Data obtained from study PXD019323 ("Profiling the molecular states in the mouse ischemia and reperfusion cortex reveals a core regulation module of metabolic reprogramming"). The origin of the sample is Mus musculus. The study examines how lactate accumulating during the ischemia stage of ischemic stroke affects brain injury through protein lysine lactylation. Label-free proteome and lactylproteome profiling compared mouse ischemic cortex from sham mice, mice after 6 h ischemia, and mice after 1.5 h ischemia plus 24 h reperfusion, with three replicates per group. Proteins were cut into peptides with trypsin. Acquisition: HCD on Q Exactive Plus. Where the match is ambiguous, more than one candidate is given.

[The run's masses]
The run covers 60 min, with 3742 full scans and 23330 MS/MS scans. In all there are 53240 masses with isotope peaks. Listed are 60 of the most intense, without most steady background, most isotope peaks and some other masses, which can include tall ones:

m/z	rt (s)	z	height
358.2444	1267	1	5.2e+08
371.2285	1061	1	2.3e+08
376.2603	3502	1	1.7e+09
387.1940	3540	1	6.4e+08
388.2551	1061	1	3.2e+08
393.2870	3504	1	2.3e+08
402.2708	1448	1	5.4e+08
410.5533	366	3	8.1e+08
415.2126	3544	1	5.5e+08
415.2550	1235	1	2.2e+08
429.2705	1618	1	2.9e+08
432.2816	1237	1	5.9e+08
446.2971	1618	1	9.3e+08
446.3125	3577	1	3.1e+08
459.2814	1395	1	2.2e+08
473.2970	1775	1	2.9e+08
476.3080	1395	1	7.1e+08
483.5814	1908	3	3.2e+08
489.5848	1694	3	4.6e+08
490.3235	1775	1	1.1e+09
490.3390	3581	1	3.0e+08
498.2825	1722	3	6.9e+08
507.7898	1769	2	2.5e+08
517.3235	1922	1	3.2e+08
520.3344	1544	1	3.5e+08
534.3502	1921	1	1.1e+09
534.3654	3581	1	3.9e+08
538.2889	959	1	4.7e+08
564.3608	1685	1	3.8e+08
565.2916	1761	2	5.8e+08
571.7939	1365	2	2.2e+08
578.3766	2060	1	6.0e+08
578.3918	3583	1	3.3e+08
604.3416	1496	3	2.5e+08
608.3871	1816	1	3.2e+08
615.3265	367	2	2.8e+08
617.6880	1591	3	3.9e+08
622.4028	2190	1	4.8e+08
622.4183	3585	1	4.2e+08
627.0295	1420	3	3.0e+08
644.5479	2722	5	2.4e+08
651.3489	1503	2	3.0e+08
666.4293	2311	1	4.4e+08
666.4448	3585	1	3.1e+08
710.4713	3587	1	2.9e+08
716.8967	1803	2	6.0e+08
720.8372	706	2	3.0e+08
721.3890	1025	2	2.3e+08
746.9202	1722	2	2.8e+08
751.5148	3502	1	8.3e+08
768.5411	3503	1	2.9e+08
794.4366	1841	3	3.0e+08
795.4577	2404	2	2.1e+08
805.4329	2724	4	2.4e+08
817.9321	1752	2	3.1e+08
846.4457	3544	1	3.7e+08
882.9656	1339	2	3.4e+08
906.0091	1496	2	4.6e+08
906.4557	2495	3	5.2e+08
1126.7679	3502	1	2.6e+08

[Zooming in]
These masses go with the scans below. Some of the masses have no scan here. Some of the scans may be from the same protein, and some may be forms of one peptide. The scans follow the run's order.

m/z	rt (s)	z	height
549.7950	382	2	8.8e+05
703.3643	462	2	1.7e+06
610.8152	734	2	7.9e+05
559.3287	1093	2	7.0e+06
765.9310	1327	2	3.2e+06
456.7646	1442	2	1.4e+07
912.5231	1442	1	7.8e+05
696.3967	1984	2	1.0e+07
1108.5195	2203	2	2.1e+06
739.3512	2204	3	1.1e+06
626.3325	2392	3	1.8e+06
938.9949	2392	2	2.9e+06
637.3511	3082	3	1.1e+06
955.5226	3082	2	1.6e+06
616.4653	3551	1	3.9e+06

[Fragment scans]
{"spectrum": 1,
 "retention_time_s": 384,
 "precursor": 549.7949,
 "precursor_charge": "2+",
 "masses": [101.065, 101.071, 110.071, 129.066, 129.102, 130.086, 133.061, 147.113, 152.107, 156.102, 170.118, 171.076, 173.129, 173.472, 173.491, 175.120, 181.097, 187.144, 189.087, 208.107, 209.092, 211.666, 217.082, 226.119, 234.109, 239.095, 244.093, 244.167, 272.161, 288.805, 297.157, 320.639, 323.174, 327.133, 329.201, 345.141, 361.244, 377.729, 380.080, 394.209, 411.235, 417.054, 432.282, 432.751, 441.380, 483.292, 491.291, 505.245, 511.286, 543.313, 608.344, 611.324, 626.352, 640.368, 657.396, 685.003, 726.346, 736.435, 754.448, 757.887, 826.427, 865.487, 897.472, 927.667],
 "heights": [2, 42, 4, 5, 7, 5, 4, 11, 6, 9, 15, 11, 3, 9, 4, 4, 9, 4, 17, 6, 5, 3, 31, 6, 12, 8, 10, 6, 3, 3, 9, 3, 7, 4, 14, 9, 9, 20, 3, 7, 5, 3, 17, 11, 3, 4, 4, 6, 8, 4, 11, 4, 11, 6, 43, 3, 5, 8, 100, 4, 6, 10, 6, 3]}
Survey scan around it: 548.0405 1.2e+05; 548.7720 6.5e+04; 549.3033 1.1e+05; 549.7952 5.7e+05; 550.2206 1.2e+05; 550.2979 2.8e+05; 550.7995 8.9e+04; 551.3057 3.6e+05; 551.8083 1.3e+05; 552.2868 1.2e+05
Ion assignments: y1 at 147.113, y2 at 361.244, y3 at 432.282, y5 at 657.396, y5(2+) at 329.201, y6 at 754.448, y6(2+) at 377.729, b2 at 217.082, b3 at 345.141, y1-18 at 129.102, y1-17 at 130.086, y4-17 at 543.313, y4-17(2+) at 272.161, y5-17 at 640.368, y7-17 at 865.487, b3-18 at 327.133, a2 at 189.087, int QP at 226.119, int DQ at 244.093, int PQA at 297.157, int QPP at 323.174, int PPQA at 394.209, int PQAK[+86.0368] at 511.286, int PPQAK[+86.0368] at 608.344, imm. Q at 101.071
Likeliest peptide: TDQPPQAK[+86.0368]K
Est. probability: 0.90

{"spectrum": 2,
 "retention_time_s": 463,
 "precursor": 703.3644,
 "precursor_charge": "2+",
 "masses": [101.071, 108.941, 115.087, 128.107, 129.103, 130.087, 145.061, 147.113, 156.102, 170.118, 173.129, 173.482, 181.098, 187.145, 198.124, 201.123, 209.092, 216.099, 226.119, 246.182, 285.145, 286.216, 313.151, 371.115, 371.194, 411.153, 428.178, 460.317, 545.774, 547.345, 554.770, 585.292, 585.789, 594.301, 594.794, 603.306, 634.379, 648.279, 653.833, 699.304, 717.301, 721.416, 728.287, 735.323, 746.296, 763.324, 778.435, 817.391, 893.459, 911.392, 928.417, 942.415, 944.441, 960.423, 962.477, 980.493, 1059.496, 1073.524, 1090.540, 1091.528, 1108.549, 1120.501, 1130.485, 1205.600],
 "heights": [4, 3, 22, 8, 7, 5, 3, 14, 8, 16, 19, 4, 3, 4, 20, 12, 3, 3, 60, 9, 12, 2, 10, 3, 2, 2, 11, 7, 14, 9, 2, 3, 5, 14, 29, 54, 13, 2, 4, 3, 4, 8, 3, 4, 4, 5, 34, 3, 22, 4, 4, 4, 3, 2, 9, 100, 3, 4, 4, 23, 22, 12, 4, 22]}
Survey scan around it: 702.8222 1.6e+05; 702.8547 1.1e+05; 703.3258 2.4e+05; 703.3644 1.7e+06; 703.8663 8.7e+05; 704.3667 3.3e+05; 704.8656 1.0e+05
Ion assignments: y1 at 147.113, y2 at 246.182, y3 at 460.317, y4 at 547.345, y5 at 634.379, y6 at 721.416, y7 at 778.435, y8 at 893.459, y9 at 980.493, y10 at 1108.549, y10(2+) at 554.770, y11 at 1205.600, y11(2+) at 603.306, y12(2+) at 653.833, b2 at 201.123, y1-18 at 129.103, y1-17 at 130.087, y9-18 at 962.477, y10-18 at 1090.540, y10-17 at 1091.528, y10-18(2+) at 545.774, y11-18(2+) at 594.301, y11-17(2+) at 594.794, b10-18 at 928.417, a2 at 173.129, int GS at 145.061, int PQ-28 at 198.124, int QS at 216.099, int PQ at 226.119, int PQS at 313.151, int PQSD at 428.178, imm. Q at 101.071
Likeliest peptide: VTPQSDGSSSK[+86.0368]VK
Est. probability: 0.90

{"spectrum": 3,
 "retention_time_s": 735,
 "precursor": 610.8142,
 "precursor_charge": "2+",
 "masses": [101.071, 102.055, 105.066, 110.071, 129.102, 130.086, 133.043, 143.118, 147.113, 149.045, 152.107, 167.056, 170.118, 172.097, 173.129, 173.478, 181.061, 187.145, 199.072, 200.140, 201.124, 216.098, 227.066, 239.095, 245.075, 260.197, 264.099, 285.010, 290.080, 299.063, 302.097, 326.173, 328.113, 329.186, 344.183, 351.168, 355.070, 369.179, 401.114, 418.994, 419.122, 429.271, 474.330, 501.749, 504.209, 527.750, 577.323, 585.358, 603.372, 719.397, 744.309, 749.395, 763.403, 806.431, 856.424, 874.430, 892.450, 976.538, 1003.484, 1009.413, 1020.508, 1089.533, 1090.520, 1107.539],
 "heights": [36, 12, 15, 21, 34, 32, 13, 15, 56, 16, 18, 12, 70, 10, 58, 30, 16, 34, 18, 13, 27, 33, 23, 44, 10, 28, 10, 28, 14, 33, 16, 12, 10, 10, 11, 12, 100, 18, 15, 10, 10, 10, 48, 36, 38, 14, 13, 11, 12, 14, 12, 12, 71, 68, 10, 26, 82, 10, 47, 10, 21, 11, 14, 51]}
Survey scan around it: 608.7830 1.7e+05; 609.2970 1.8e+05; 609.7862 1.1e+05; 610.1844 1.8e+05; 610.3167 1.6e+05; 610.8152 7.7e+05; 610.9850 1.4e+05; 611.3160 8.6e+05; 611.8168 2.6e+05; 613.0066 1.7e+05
Ion assignments: y1 at 147.113, y2 at 260.197, y3 at 474.330, y4 at 603.372, y5 at 763.403, y6 at 892.450, y7 at 1020.508, y8 at 1107.539, b2 at 201.124, b3 at 329.186, y1-18 at 129.102, y1-17 at 130.086, y4-18 at 585.358, y6-18 at 874.430, y7-17 at 1003.484, y7-18(2+) at 501.749, y8-18 at 1089.533, y8-17 at 1090.520, a2 at 173.129, int EC[+57.0215]E-18 at 401.114, int EC[+57.0215]E at 419.122, int C[+57.0215]EK[+86.0368] at 504.209, imm. Q at 101.071, imm. E at 102.055, imm. C(cam) at 133.043
Likeliest peptide: LSQEC[+57.0215]EK[+86.0368]LK
Est. probability: 0.90

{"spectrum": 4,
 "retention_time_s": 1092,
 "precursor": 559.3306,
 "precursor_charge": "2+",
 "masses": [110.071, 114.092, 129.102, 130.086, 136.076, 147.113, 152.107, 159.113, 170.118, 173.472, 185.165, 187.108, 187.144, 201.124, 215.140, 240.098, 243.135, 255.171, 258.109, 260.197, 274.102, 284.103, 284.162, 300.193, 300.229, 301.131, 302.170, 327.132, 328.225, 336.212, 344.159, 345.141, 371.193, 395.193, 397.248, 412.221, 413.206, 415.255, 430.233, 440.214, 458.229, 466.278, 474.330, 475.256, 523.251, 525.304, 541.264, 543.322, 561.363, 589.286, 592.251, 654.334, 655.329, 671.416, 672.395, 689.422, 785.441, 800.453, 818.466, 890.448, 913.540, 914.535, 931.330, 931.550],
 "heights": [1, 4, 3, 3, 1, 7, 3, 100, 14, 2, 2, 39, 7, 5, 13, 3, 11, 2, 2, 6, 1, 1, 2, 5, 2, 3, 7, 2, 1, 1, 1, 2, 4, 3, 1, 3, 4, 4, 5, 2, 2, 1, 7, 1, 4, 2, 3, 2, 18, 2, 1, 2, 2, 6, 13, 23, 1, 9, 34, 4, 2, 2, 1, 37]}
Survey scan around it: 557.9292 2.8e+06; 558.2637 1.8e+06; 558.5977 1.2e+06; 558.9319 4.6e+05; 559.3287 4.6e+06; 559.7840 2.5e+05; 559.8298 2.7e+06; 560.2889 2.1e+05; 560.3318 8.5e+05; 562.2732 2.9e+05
Ion assignments: y1 at 147.113, y2 at 260.197, y3 at 474.330, y4 at 561.363, y5 at 689.422, y6 at 818.466, y7 at 931.550, y7(2+) at 466.278, b2 at 187.108, b3 at 300.193, y1-18 at 129.102, y1-17 at 130.086, y5-18 at 671.416, y5-17 at 672.395, y5-18(2+) at 336.212, y6-18 at 800.453, y7-18 at 913.540, a2 at 159.113, int LE-28 at 215.140, int EQ-18 at 240.098, int LE at 243.135, int EQ at 258.109, int SK[+86.0368]-18 at 284.162, int K[+86.0368]L-28 at 300.229, int SK[+86.0368] at 302.170, int EQS-18 at 327.132, int K[+86.0368]L at 328.225, int EQS at 345.141, int LEQ at 371.193, int SK[+86.0368]L-18 at 397.248, int QSK[+86.0368]-18 at 412.221, int SK[+86.0368]L at 415.255, int QSK[+86.0368] at 430.233, int LEQS at 458.229, y7-18 isotope at 914.535
Likeliest peptide: SVLEQSK[+86.0368]LK
Est. probability: 0.90

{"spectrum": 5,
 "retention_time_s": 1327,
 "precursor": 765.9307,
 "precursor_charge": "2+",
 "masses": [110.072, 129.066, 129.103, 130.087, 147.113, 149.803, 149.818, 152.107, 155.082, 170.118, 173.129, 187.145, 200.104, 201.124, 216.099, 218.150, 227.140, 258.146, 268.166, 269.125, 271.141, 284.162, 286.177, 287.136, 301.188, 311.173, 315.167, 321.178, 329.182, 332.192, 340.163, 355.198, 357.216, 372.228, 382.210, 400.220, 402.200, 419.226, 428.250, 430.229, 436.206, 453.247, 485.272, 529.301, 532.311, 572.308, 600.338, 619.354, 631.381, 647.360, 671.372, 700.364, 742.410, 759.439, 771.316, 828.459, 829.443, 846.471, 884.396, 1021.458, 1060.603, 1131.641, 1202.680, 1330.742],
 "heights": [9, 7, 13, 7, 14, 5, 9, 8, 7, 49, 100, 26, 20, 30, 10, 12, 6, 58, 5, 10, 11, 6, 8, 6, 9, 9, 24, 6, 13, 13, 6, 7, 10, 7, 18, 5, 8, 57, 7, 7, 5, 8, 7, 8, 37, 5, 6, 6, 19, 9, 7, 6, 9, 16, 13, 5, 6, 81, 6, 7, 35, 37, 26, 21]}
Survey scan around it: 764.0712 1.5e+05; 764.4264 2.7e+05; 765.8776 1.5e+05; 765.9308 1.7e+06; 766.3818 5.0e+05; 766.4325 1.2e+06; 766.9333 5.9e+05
Ion assignments: y1 at 147.113, y2 at 218.150, y3 at 332.192, y4 at 419.226, y5 at 532.311, y6 at 631.381, y7 at 759.439, y8 at 846.471, y9 at 1060.603, y10 at 1131.641, y11 at 1202.680, y13 at 1330.742, b2 at 201.124, b3 at 258.146, b4 at 329.182, b5 at 400.220, b12(2+) at 600.338, y1-18 at 129.103, y1-17 at 130.087, y3-17 at 315.167, y4-17 at 402.200, y7-17 at 742.410, y8-18 at 828.459, y8-17 at 829.443, b4-18 at 311.173, b5-18 at 382.210, b6-18 at 453.247, a2 at 173.129, a4 at 301.188, a5 at 372.228, int GA at 129.066, int GAA at 200.104, int SQ at 216.099, int GAAA at 271.141, int AK[+86.0368] at 286.177, int AAK[+86.0368] at 357.216, int AAAK[+86.0368] at 428.250, int K[+86.0368]SQ at 430.229, int K[+86.0368]SQV at 529.301
Likeliest peptide: SIGAAAK[+86.0368]SQVISNAK
Est. probability: 0.90

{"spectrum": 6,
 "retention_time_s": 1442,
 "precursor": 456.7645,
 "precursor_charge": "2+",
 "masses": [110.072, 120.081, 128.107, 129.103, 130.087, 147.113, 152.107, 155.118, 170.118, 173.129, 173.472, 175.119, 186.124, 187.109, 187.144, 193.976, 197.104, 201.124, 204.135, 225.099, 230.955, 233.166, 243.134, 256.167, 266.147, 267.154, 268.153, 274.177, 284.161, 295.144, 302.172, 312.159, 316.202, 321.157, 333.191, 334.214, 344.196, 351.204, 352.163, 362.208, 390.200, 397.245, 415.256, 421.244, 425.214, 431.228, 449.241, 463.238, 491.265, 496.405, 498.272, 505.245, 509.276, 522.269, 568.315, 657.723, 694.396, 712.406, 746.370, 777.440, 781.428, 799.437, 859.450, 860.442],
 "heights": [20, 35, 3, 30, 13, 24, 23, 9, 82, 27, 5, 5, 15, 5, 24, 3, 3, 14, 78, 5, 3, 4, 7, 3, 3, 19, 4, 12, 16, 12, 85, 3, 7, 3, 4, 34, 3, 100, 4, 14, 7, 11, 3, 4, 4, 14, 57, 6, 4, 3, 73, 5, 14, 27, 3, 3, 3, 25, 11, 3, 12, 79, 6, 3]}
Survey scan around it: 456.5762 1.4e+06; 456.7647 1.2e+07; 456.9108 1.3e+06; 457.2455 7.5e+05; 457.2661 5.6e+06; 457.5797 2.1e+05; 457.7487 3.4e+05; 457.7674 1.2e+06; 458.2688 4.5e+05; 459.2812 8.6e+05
Ion assignments: y1 at 147.113, y2 at 204.135, y3 at 351.204, y4 at 498.272, y5 at 712.406, y6 at 799.437, b2 at 201.124, b3 at 415.256, y1-18 at 129.103, y1-17 at 130.087, y2-18 at 186.124, y2-17 at 187.109, y3-18 at 333.191, y6-18 at 781.428, b3-18 at 397.245, a2 at 173.129, int SK[+86.0368]-28 at 274.177, int SK[+86.0368]-18 at 284.161, int FF at 295.144, int SK[+86.0368] at 302.172, int K[+86.0368]F-28 at 334.214, int K[+86.0368]F at 362.208, int SK[+86.0368]F-18 at 431.228, int SK[+86.0368]F at 449.241, int K[+86.0368]FF at 509.276, imm. F at 120.081
Likeliest peptide: ISK[+86.0368]FFGK
Est. probability: 0.90

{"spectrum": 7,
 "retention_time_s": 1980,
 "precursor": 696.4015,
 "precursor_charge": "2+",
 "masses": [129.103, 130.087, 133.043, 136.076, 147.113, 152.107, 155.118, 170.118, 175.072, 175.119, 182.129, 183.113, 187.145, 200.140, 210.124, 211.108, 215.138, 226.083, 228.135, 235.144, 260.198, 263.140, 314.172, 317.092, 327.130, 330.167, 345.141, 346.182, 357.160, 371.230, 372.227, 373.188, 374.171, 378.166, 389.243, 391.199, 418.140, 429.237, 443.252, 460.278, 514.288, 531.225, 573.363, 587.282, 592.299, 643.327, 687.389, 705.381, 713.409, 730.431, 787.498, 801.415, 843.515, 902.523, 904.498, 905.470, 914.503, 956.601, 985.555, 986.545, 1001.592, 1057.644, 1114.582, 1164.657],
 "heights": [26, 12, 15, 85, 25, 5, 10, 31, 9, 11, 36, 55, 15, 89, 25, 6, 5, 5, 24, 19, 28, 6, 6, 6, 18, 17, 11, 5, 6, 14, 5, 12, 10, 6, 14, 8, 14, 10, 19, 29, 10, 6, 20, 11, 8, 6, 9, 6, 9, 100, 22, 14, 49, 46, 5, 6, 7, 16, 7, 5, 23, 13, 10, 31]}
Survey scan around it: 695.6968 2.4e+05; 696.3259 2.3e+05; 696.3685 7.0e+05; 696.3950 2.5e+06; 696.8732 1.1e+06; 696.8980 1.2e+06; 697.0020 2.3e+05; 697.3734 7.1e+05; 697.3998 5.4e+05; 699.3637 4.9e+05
Ion assignments: y1 at 147.113, y2 at 260.198, y3 at 389.243, y4 at 460.278, y5 at 573.363, y6 at 787.498, y7 at 902.523, y8 at 1001.592, y9 at 1164.657, b2 at 228.135, b3 at 391.199, y1-18 at 129.103, y1-17 at 130.087, y3-18 at 371.230, y4-17 at 443.252, b2-18 at 210.124, b2-17 at 211.108, b3-18 at 373.188, b3-17 at 374.171, b5-18 at 587.282, b6-18 at 801.415, b7-18 at 914.503, b9-18 at 1114.582, a2 at 200.140, precursor-18(2+) at 687.389, int VY-28 at 235.144, int VY at 263.140, int LAE at 314.172, int DK[+86.0368] at 330.167, int YVD at 378.166, int VDK[+86.0368] at 429.237, int DK[+86.0368]LA at 514.288, int YVDK[+86.0368] at 592.299, imm. Y at 136.076
Likeliest peptide: QVYVDK[+86.0368]LAELK
Est. probability: 0.90

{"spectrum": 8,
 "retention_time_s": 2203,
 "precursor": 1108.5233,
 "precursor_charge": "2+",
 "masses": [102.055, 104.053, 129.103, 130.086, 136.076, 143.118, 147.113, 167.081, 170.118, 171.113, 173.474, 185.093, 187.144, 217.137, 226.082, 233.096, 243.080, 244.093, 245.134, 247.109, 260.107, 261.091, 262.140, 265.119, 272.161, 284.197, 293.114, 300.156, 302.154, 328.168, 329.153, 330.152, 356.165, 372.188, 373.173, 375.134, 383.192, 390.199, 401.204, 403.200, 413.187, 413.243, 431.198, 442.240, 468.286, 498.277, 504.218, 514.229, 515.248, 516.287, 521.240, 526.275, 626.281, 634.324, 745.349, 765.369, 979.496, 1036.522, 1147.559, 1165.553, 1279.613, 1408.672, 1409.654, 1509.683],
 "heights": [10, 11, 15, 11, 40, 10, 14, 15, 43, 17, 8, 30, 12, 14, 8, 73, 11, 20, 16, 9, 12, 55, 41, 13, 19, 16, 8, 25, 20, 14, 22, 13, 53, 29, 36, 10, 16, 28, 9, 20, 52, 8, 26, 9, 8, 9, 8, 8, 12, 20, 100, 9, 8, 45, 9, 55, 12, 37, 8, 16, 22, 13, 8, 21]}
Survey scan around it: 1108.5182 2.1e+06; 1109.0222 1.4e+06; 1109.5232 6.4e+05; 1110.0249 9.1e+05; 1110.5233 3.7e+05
Ion assignments: y1 at 147.113, y2 at 262.140, y3 at 390.199, y4 at 521.240, y5 at 634.324, y6 at 765.369, y7 at 979.496, y8 at 1036.522, y9 at 1165.553, y10 at 1279.613, y12 at 1509.683, b2 at 261.091, b4 at 431.198, y1-18 at 129.103, y1-17 at 130.086, y3-18 at 372.188, y3-17 at 373.173, y4-17 at 504.218, y9-18 at 1147.559, b2-18 at 243.080, b3-18 at 356.165, b4-18 at 413.187, b5-18 at 526.275, a1 at 102.055, a2 at 233.096, a4 at 403.200, int LG-28 at 143.118, int LG at 171.113, int ML-28 at 217.137, int EN-18 at 226.082, int EN at 244.093, int ML at 245.134, int YT-18 at 247.109, int MQ at 260.107, int YT at 265.119, int GK[+86.0368] at 272.161, int LGL at 284.197, int MLG at 302.154, int MQD at 375.134, int EGK[+86.0368]-18 at 383.192, int EGK[+86.0368] at 401.204, int NEGK[+86.0368] at 515.248, int GK[+86.0368]MI at 516.287, imm. M at 104.053, imm. Y at 136.076
Likeliest peptide: EMLGLYTENEGK[+86.0368]MIMQDK
Est. probability: 0.90

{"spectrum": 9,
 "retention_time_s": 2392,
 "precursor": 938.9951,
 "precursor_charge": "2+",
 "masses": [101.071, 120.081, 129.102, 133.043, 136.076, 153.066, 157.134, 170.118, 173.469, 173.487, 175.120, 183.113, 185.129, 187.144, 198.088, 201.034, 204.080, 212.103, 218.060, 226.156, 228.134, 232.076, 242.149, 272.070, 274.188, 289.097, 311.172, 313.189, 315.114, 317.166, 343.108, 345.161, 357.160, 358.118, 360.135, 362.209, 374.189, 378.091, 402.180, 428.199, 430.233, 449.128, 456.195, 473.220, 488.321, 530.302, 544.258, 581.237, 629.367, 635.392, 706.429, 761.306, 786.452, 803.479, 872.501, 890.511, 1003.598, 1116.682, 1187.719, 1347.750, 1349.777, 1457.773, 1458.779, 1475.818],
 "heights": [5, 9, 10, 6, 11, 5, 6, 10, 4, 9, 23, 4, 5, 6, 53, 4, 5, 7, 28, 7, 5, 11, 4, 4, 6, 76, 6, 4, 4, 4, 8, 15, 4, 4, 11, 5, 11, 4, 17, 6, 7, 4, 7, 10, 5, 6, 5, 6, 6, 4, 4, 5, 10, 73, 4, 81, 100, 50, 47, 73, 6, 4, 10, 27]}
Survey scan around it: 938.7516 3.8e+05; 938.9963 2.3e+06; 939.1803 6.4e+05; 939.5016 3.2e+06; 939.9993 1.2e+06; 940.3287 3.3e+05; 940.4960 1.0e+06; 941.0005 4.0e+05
Ion assignments: y1 at 175.120, y2 at 274.188, y3 at 488.321, y4 at 635.392, y5 at 706.429, y6 at 803.479, y7 at 890.511, y8 at 1003.598, y9 at 1116.682, y10 at 1187.719, y11 at 1347.750, y12 at 1475.818, b2 at 218.060, b3 at 289.097, b4 at 402.180, b7 at 761.306, y6-17 at 786.452, y7-18 at 872.501, y12-17 at 1458.779, a4 at 374.189, int AL-28 at 157.134, int AL at 185.129, int C[+57.0215]A-28 at 204.080, int C[+57.0215]A at 232.076, int LQ at 242.149, int ALQ at 313.189, int C[+57.0215]AL at 345.161, int QC[+57.0215]A at 360.135, int FK[+86.0368] at 362.209, int C[+57.0215]ALQ at 473.220, int PAFK[+86.0368] at 530.302, int PAFK[+86.0368]V at 629.367, imm. Q at 101.071, imm. F at 120.081, imm. C(cam) at 133.043
Likeliest peptide: GC[+57.0215]ALQC[+57.0215]AILSPAFK[+86.0368]VR
Est. probability: 0.90

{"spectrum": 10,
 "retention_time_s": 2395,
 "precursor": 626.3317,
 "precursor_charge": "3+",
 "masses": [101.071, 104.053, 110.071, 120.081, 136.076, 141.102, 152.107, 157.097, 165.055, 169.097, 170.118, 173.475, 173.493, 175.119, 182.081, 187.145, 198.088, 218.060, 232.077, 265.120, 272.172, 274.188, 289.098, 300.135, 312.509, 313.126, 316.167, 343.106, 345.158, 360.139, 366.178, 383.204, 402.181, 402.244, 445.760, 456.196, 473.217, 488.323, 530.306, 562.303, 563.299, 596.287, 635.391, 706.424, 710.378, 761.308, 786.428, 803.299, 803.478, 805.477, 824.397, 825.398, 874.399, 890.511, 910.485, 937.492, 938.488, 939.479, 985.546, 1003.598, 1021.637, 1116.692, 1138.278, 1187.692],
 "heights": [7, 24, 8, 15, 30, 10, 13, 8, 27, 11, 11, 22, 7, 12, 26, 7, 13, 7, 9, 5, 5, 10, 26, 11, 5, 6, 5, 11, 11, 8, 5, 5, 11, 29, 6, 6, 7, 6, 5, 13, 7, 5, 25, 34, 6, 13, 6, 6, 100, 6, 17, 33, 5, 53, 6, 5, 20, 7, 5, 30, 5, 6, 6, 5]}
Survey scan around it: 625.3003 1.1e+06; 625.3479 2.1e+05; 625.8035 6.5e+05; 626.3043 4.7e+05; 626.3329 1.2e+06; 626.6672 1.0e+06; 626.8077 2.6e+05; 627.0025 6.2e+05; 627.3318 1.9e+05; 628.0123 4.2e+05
The same neutral mass as scan 9, in a different charge state and at about the same time. The peaks in common include scan 9's y2, y3, y4, y5, y6, y7, y8 and y9.
Ion assignments: y1 at 175.119, y2 at 274.188, y3 at 488.323, y4 at 635.391, y5 at 706.424, y6 at 803.478, y6(2+) at 402.244, y7 at 890.511, y7(2+) at 445.760, y8 at 1003.598, y9 at 1116.692, y13(3+) at 530.306, y15(2+) at 910.485, b2 at 218.060, b3 at 289.098, b4 at 402.181, b7 at 761.308, b8 at 874.399, int PA-28 at 141.102, int PA at 169.097, int C[+57.0215]A at 232.077, int PAF at 316.167, int C[+57.0215]AL at 345.158, int C[+57.0215]ALQ at 473.217, imm. Q at 101.071, imm. F at 120.081
Likeliest peptide: GC[+57.0215]ALQC[+57.0215]AILSPAFK[+86.0368]VR
Est. probability: 0.90

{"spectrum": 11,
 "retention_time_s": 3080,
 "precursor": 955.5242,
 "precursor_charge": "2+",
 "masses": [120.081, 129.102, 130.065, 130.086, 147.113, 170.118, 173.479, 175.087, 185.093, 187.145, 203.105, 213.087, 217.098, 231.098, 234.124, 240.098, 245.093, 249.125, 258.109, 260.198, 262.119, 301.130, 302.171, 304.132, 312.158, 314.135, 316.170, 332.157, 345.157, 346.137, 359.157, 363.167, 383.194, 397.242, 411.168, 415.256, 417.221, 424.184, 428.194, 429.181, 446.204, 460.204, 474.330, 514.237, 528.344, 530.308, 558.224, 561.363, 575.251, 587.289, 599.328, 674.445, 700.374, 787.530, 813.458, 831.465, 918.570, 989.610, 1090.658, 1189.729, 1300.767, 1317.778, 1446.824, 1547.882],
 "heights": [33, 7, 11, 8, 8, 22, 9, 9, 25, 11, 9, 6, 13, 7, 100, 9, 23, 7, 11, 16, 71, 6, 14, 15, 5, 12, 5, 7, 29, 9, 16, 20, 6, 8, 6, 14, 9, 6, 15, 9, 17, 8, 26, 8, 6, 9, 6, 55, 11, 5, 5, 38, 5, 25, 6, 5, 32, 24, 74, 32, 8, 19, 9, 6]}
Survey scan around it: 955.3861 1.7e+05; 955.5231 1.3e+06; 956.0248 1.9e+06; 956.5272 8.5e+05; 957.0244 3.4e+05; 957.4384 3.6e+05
Ion assignments: y1 at 147.113, y2 at 260.198, y3 at 474.330, y4 at 561.363, y5 at 674.445, y6 at 787.530, y7 at 918.570, y8 at 989.610, y9 at 1090.658, y10 at 1189.729, y11 at 1317.778, y12 at 1446.824, y13 at 1547.882, b2 at 262.119, b3 at 363.167, y1-18 at 129.102, y1-17 at 130.086, y11-17 at 1300.767, b2-17 at 245.093, b3-18 at 345.157, b3-17 at 346.137, b4-18 at 446.204, b5-18 at 575.251, a2 at 234.124, int TT-18 at 185.093, int TT at 203.105, int TE-18 at 213.087, int TE at 231.098, int EQ-18 at 240.098, int FT at 249.125, int EQ at 258.109, int SK[+86.0368] at 302.171, int TAM at 304.132, int AML at 316.170, int TEQ at 359.157, int LSK[+86.0368] at 415.256, int TAML at 417.221, int TTEQ at 460.204, int LLSK[+86.0368] at 528.344, imm. F at 120.081
Likeliest peptide: NFTTEQVTAMLLSK[+86.0368]LK
Est. probability: 0.90

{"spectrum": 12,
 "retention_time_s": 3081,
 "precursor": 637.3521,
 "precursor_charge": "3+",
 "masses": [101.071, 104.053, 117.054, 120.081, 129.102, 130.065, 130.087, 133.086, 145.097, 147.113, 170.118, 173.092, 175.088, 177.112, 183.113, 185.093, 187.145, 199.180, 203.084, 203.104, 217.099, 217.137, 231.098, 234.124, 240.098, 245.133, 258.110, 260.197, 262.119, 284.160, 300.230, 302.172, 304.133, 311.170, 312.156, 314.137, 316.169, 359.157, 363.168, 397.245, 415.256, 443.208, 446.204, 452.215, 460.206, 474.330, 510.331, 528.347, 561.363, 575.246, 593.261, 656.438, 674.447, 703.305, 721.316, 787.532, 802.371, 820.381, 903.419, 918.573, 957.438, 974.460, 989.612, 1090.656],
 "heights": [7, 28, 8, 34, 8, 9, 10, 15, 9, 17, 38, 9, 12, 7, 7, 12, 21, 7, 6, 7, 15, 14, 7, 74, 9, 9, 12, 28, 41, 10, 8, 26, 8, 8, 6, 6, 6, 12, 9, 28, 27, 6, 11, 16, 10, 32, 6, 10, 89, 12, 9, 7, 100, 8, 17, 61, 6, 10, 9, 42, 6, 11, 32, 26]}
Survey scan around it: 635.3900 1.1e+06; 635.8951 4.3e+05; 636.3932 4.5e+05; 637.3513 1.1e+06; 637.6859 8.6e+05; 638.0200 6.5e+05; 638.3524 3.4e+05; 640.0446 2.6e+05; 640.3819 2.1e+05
The same neutral mass as scan 11, in a different charge state and at about the same time. The peaks in common include that scan's y2, y3, y4, y5, y6, y7, y8 and y9.
Ion assignments: y1 at 147.113, y2 at 260.197, y3 at 474.330, y4 at 561.363, y5 at 674.447, y6 at 787.532, y7 at 918.573, y8 at 989.612, y9 at 1090.656, b2 at 262.119, b3 at 363.168, b5 at 593.261, b6 at 721.316, b7 at 820.381, y1-18 at 129.102, y1-17 at 130.087, y5-18 at 656.438, b4-18 at 446.204, b5-18 at 575.246, b6-18 at 703.305, b7-18 at 802.371, b8-18 at 903.419, b9-18 at 974.460, a2 at 234.124, int TA-28 at 145.097, int TA at 173.092, int TT-18 at 185.093, int AM at 203.084, int TT at 203.104, int ML-28 at 217.137, int TE at 231.098, int EQ-18 at 240.098, int ML at 245.133, int EQ at 258.110, int SK[+86.0368]-18 at 284.160, int SK[+86.0368] at 302.172, int TAM at 304.133, int AML at 316.169, int TEQ at 359.157, int LSK[+86.0368]-18 at 397.245, int LSK[+86.0368] at 415.256, int TTEQ at 460.206, imm. Q at 101.071, imm. M at 104.053, imm. F at 120.081
Likeliest peptide: NFTTEQVTAMLLSK[+86.0368]LK
Est. probability: 0.90

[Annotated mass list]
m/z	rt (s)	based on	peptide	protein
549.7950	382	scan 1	TDQPPQAK[+86.0368]K	Hspa4
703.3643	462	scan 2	VTPQSDGSSSK[+86.0368]VK	Hspa4
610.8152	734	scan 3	LSQEC[+57.0215]EK[+86.0368]LK	Hspa4
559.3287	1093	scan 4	SVLEQSK[+86.0368]LK	Hspa4
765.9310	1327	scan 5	SIGAAAK[+86.0368]SQVISNAK	Hspa4
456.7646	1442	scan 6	ISK[+86.0368]FFGK	Hspa4
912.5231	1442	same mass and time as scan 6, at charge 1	ISK[+86.0368]FFGK	Hspa4
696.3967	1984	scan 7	QVYVDK[+86.0368]LAELK	Hspa4
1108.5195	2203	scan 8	EMLGLYTENEGK[+86.0368]MIMQDK	a variant or close relative of Hspa4
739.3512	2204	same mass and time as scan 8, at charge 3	EMLGLYTENEGK[+86.0368]MIMQDK	a variant or close relative of Hspa4
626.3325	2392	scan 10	GC[+57.0215]ALQC[+57.0215]AILSPAFK[+86.0368]VR	Hspa4 (or a close relative)
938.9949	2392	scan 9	GC[+57.0215]ALQC[+57.0215]AILSPAFK[+86.0368]VR	Hspa4 (or a close relative)
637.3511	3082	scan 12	NFTTEQVTAMLLSK[+86.0368]LK	Hspa4
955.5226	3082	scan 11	NFTTEQVTAMLLSK[+86.0368]LK	Hspa4
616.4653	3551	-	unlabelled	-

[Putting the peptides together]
- Scans 1, 2, 3, 4, 5, 6, 7, 8, 9, 10, 11 and 12: 10 peptides of Heat shock 70 kDa protein 4 (Hspa4, Q61316) or of its close relatives.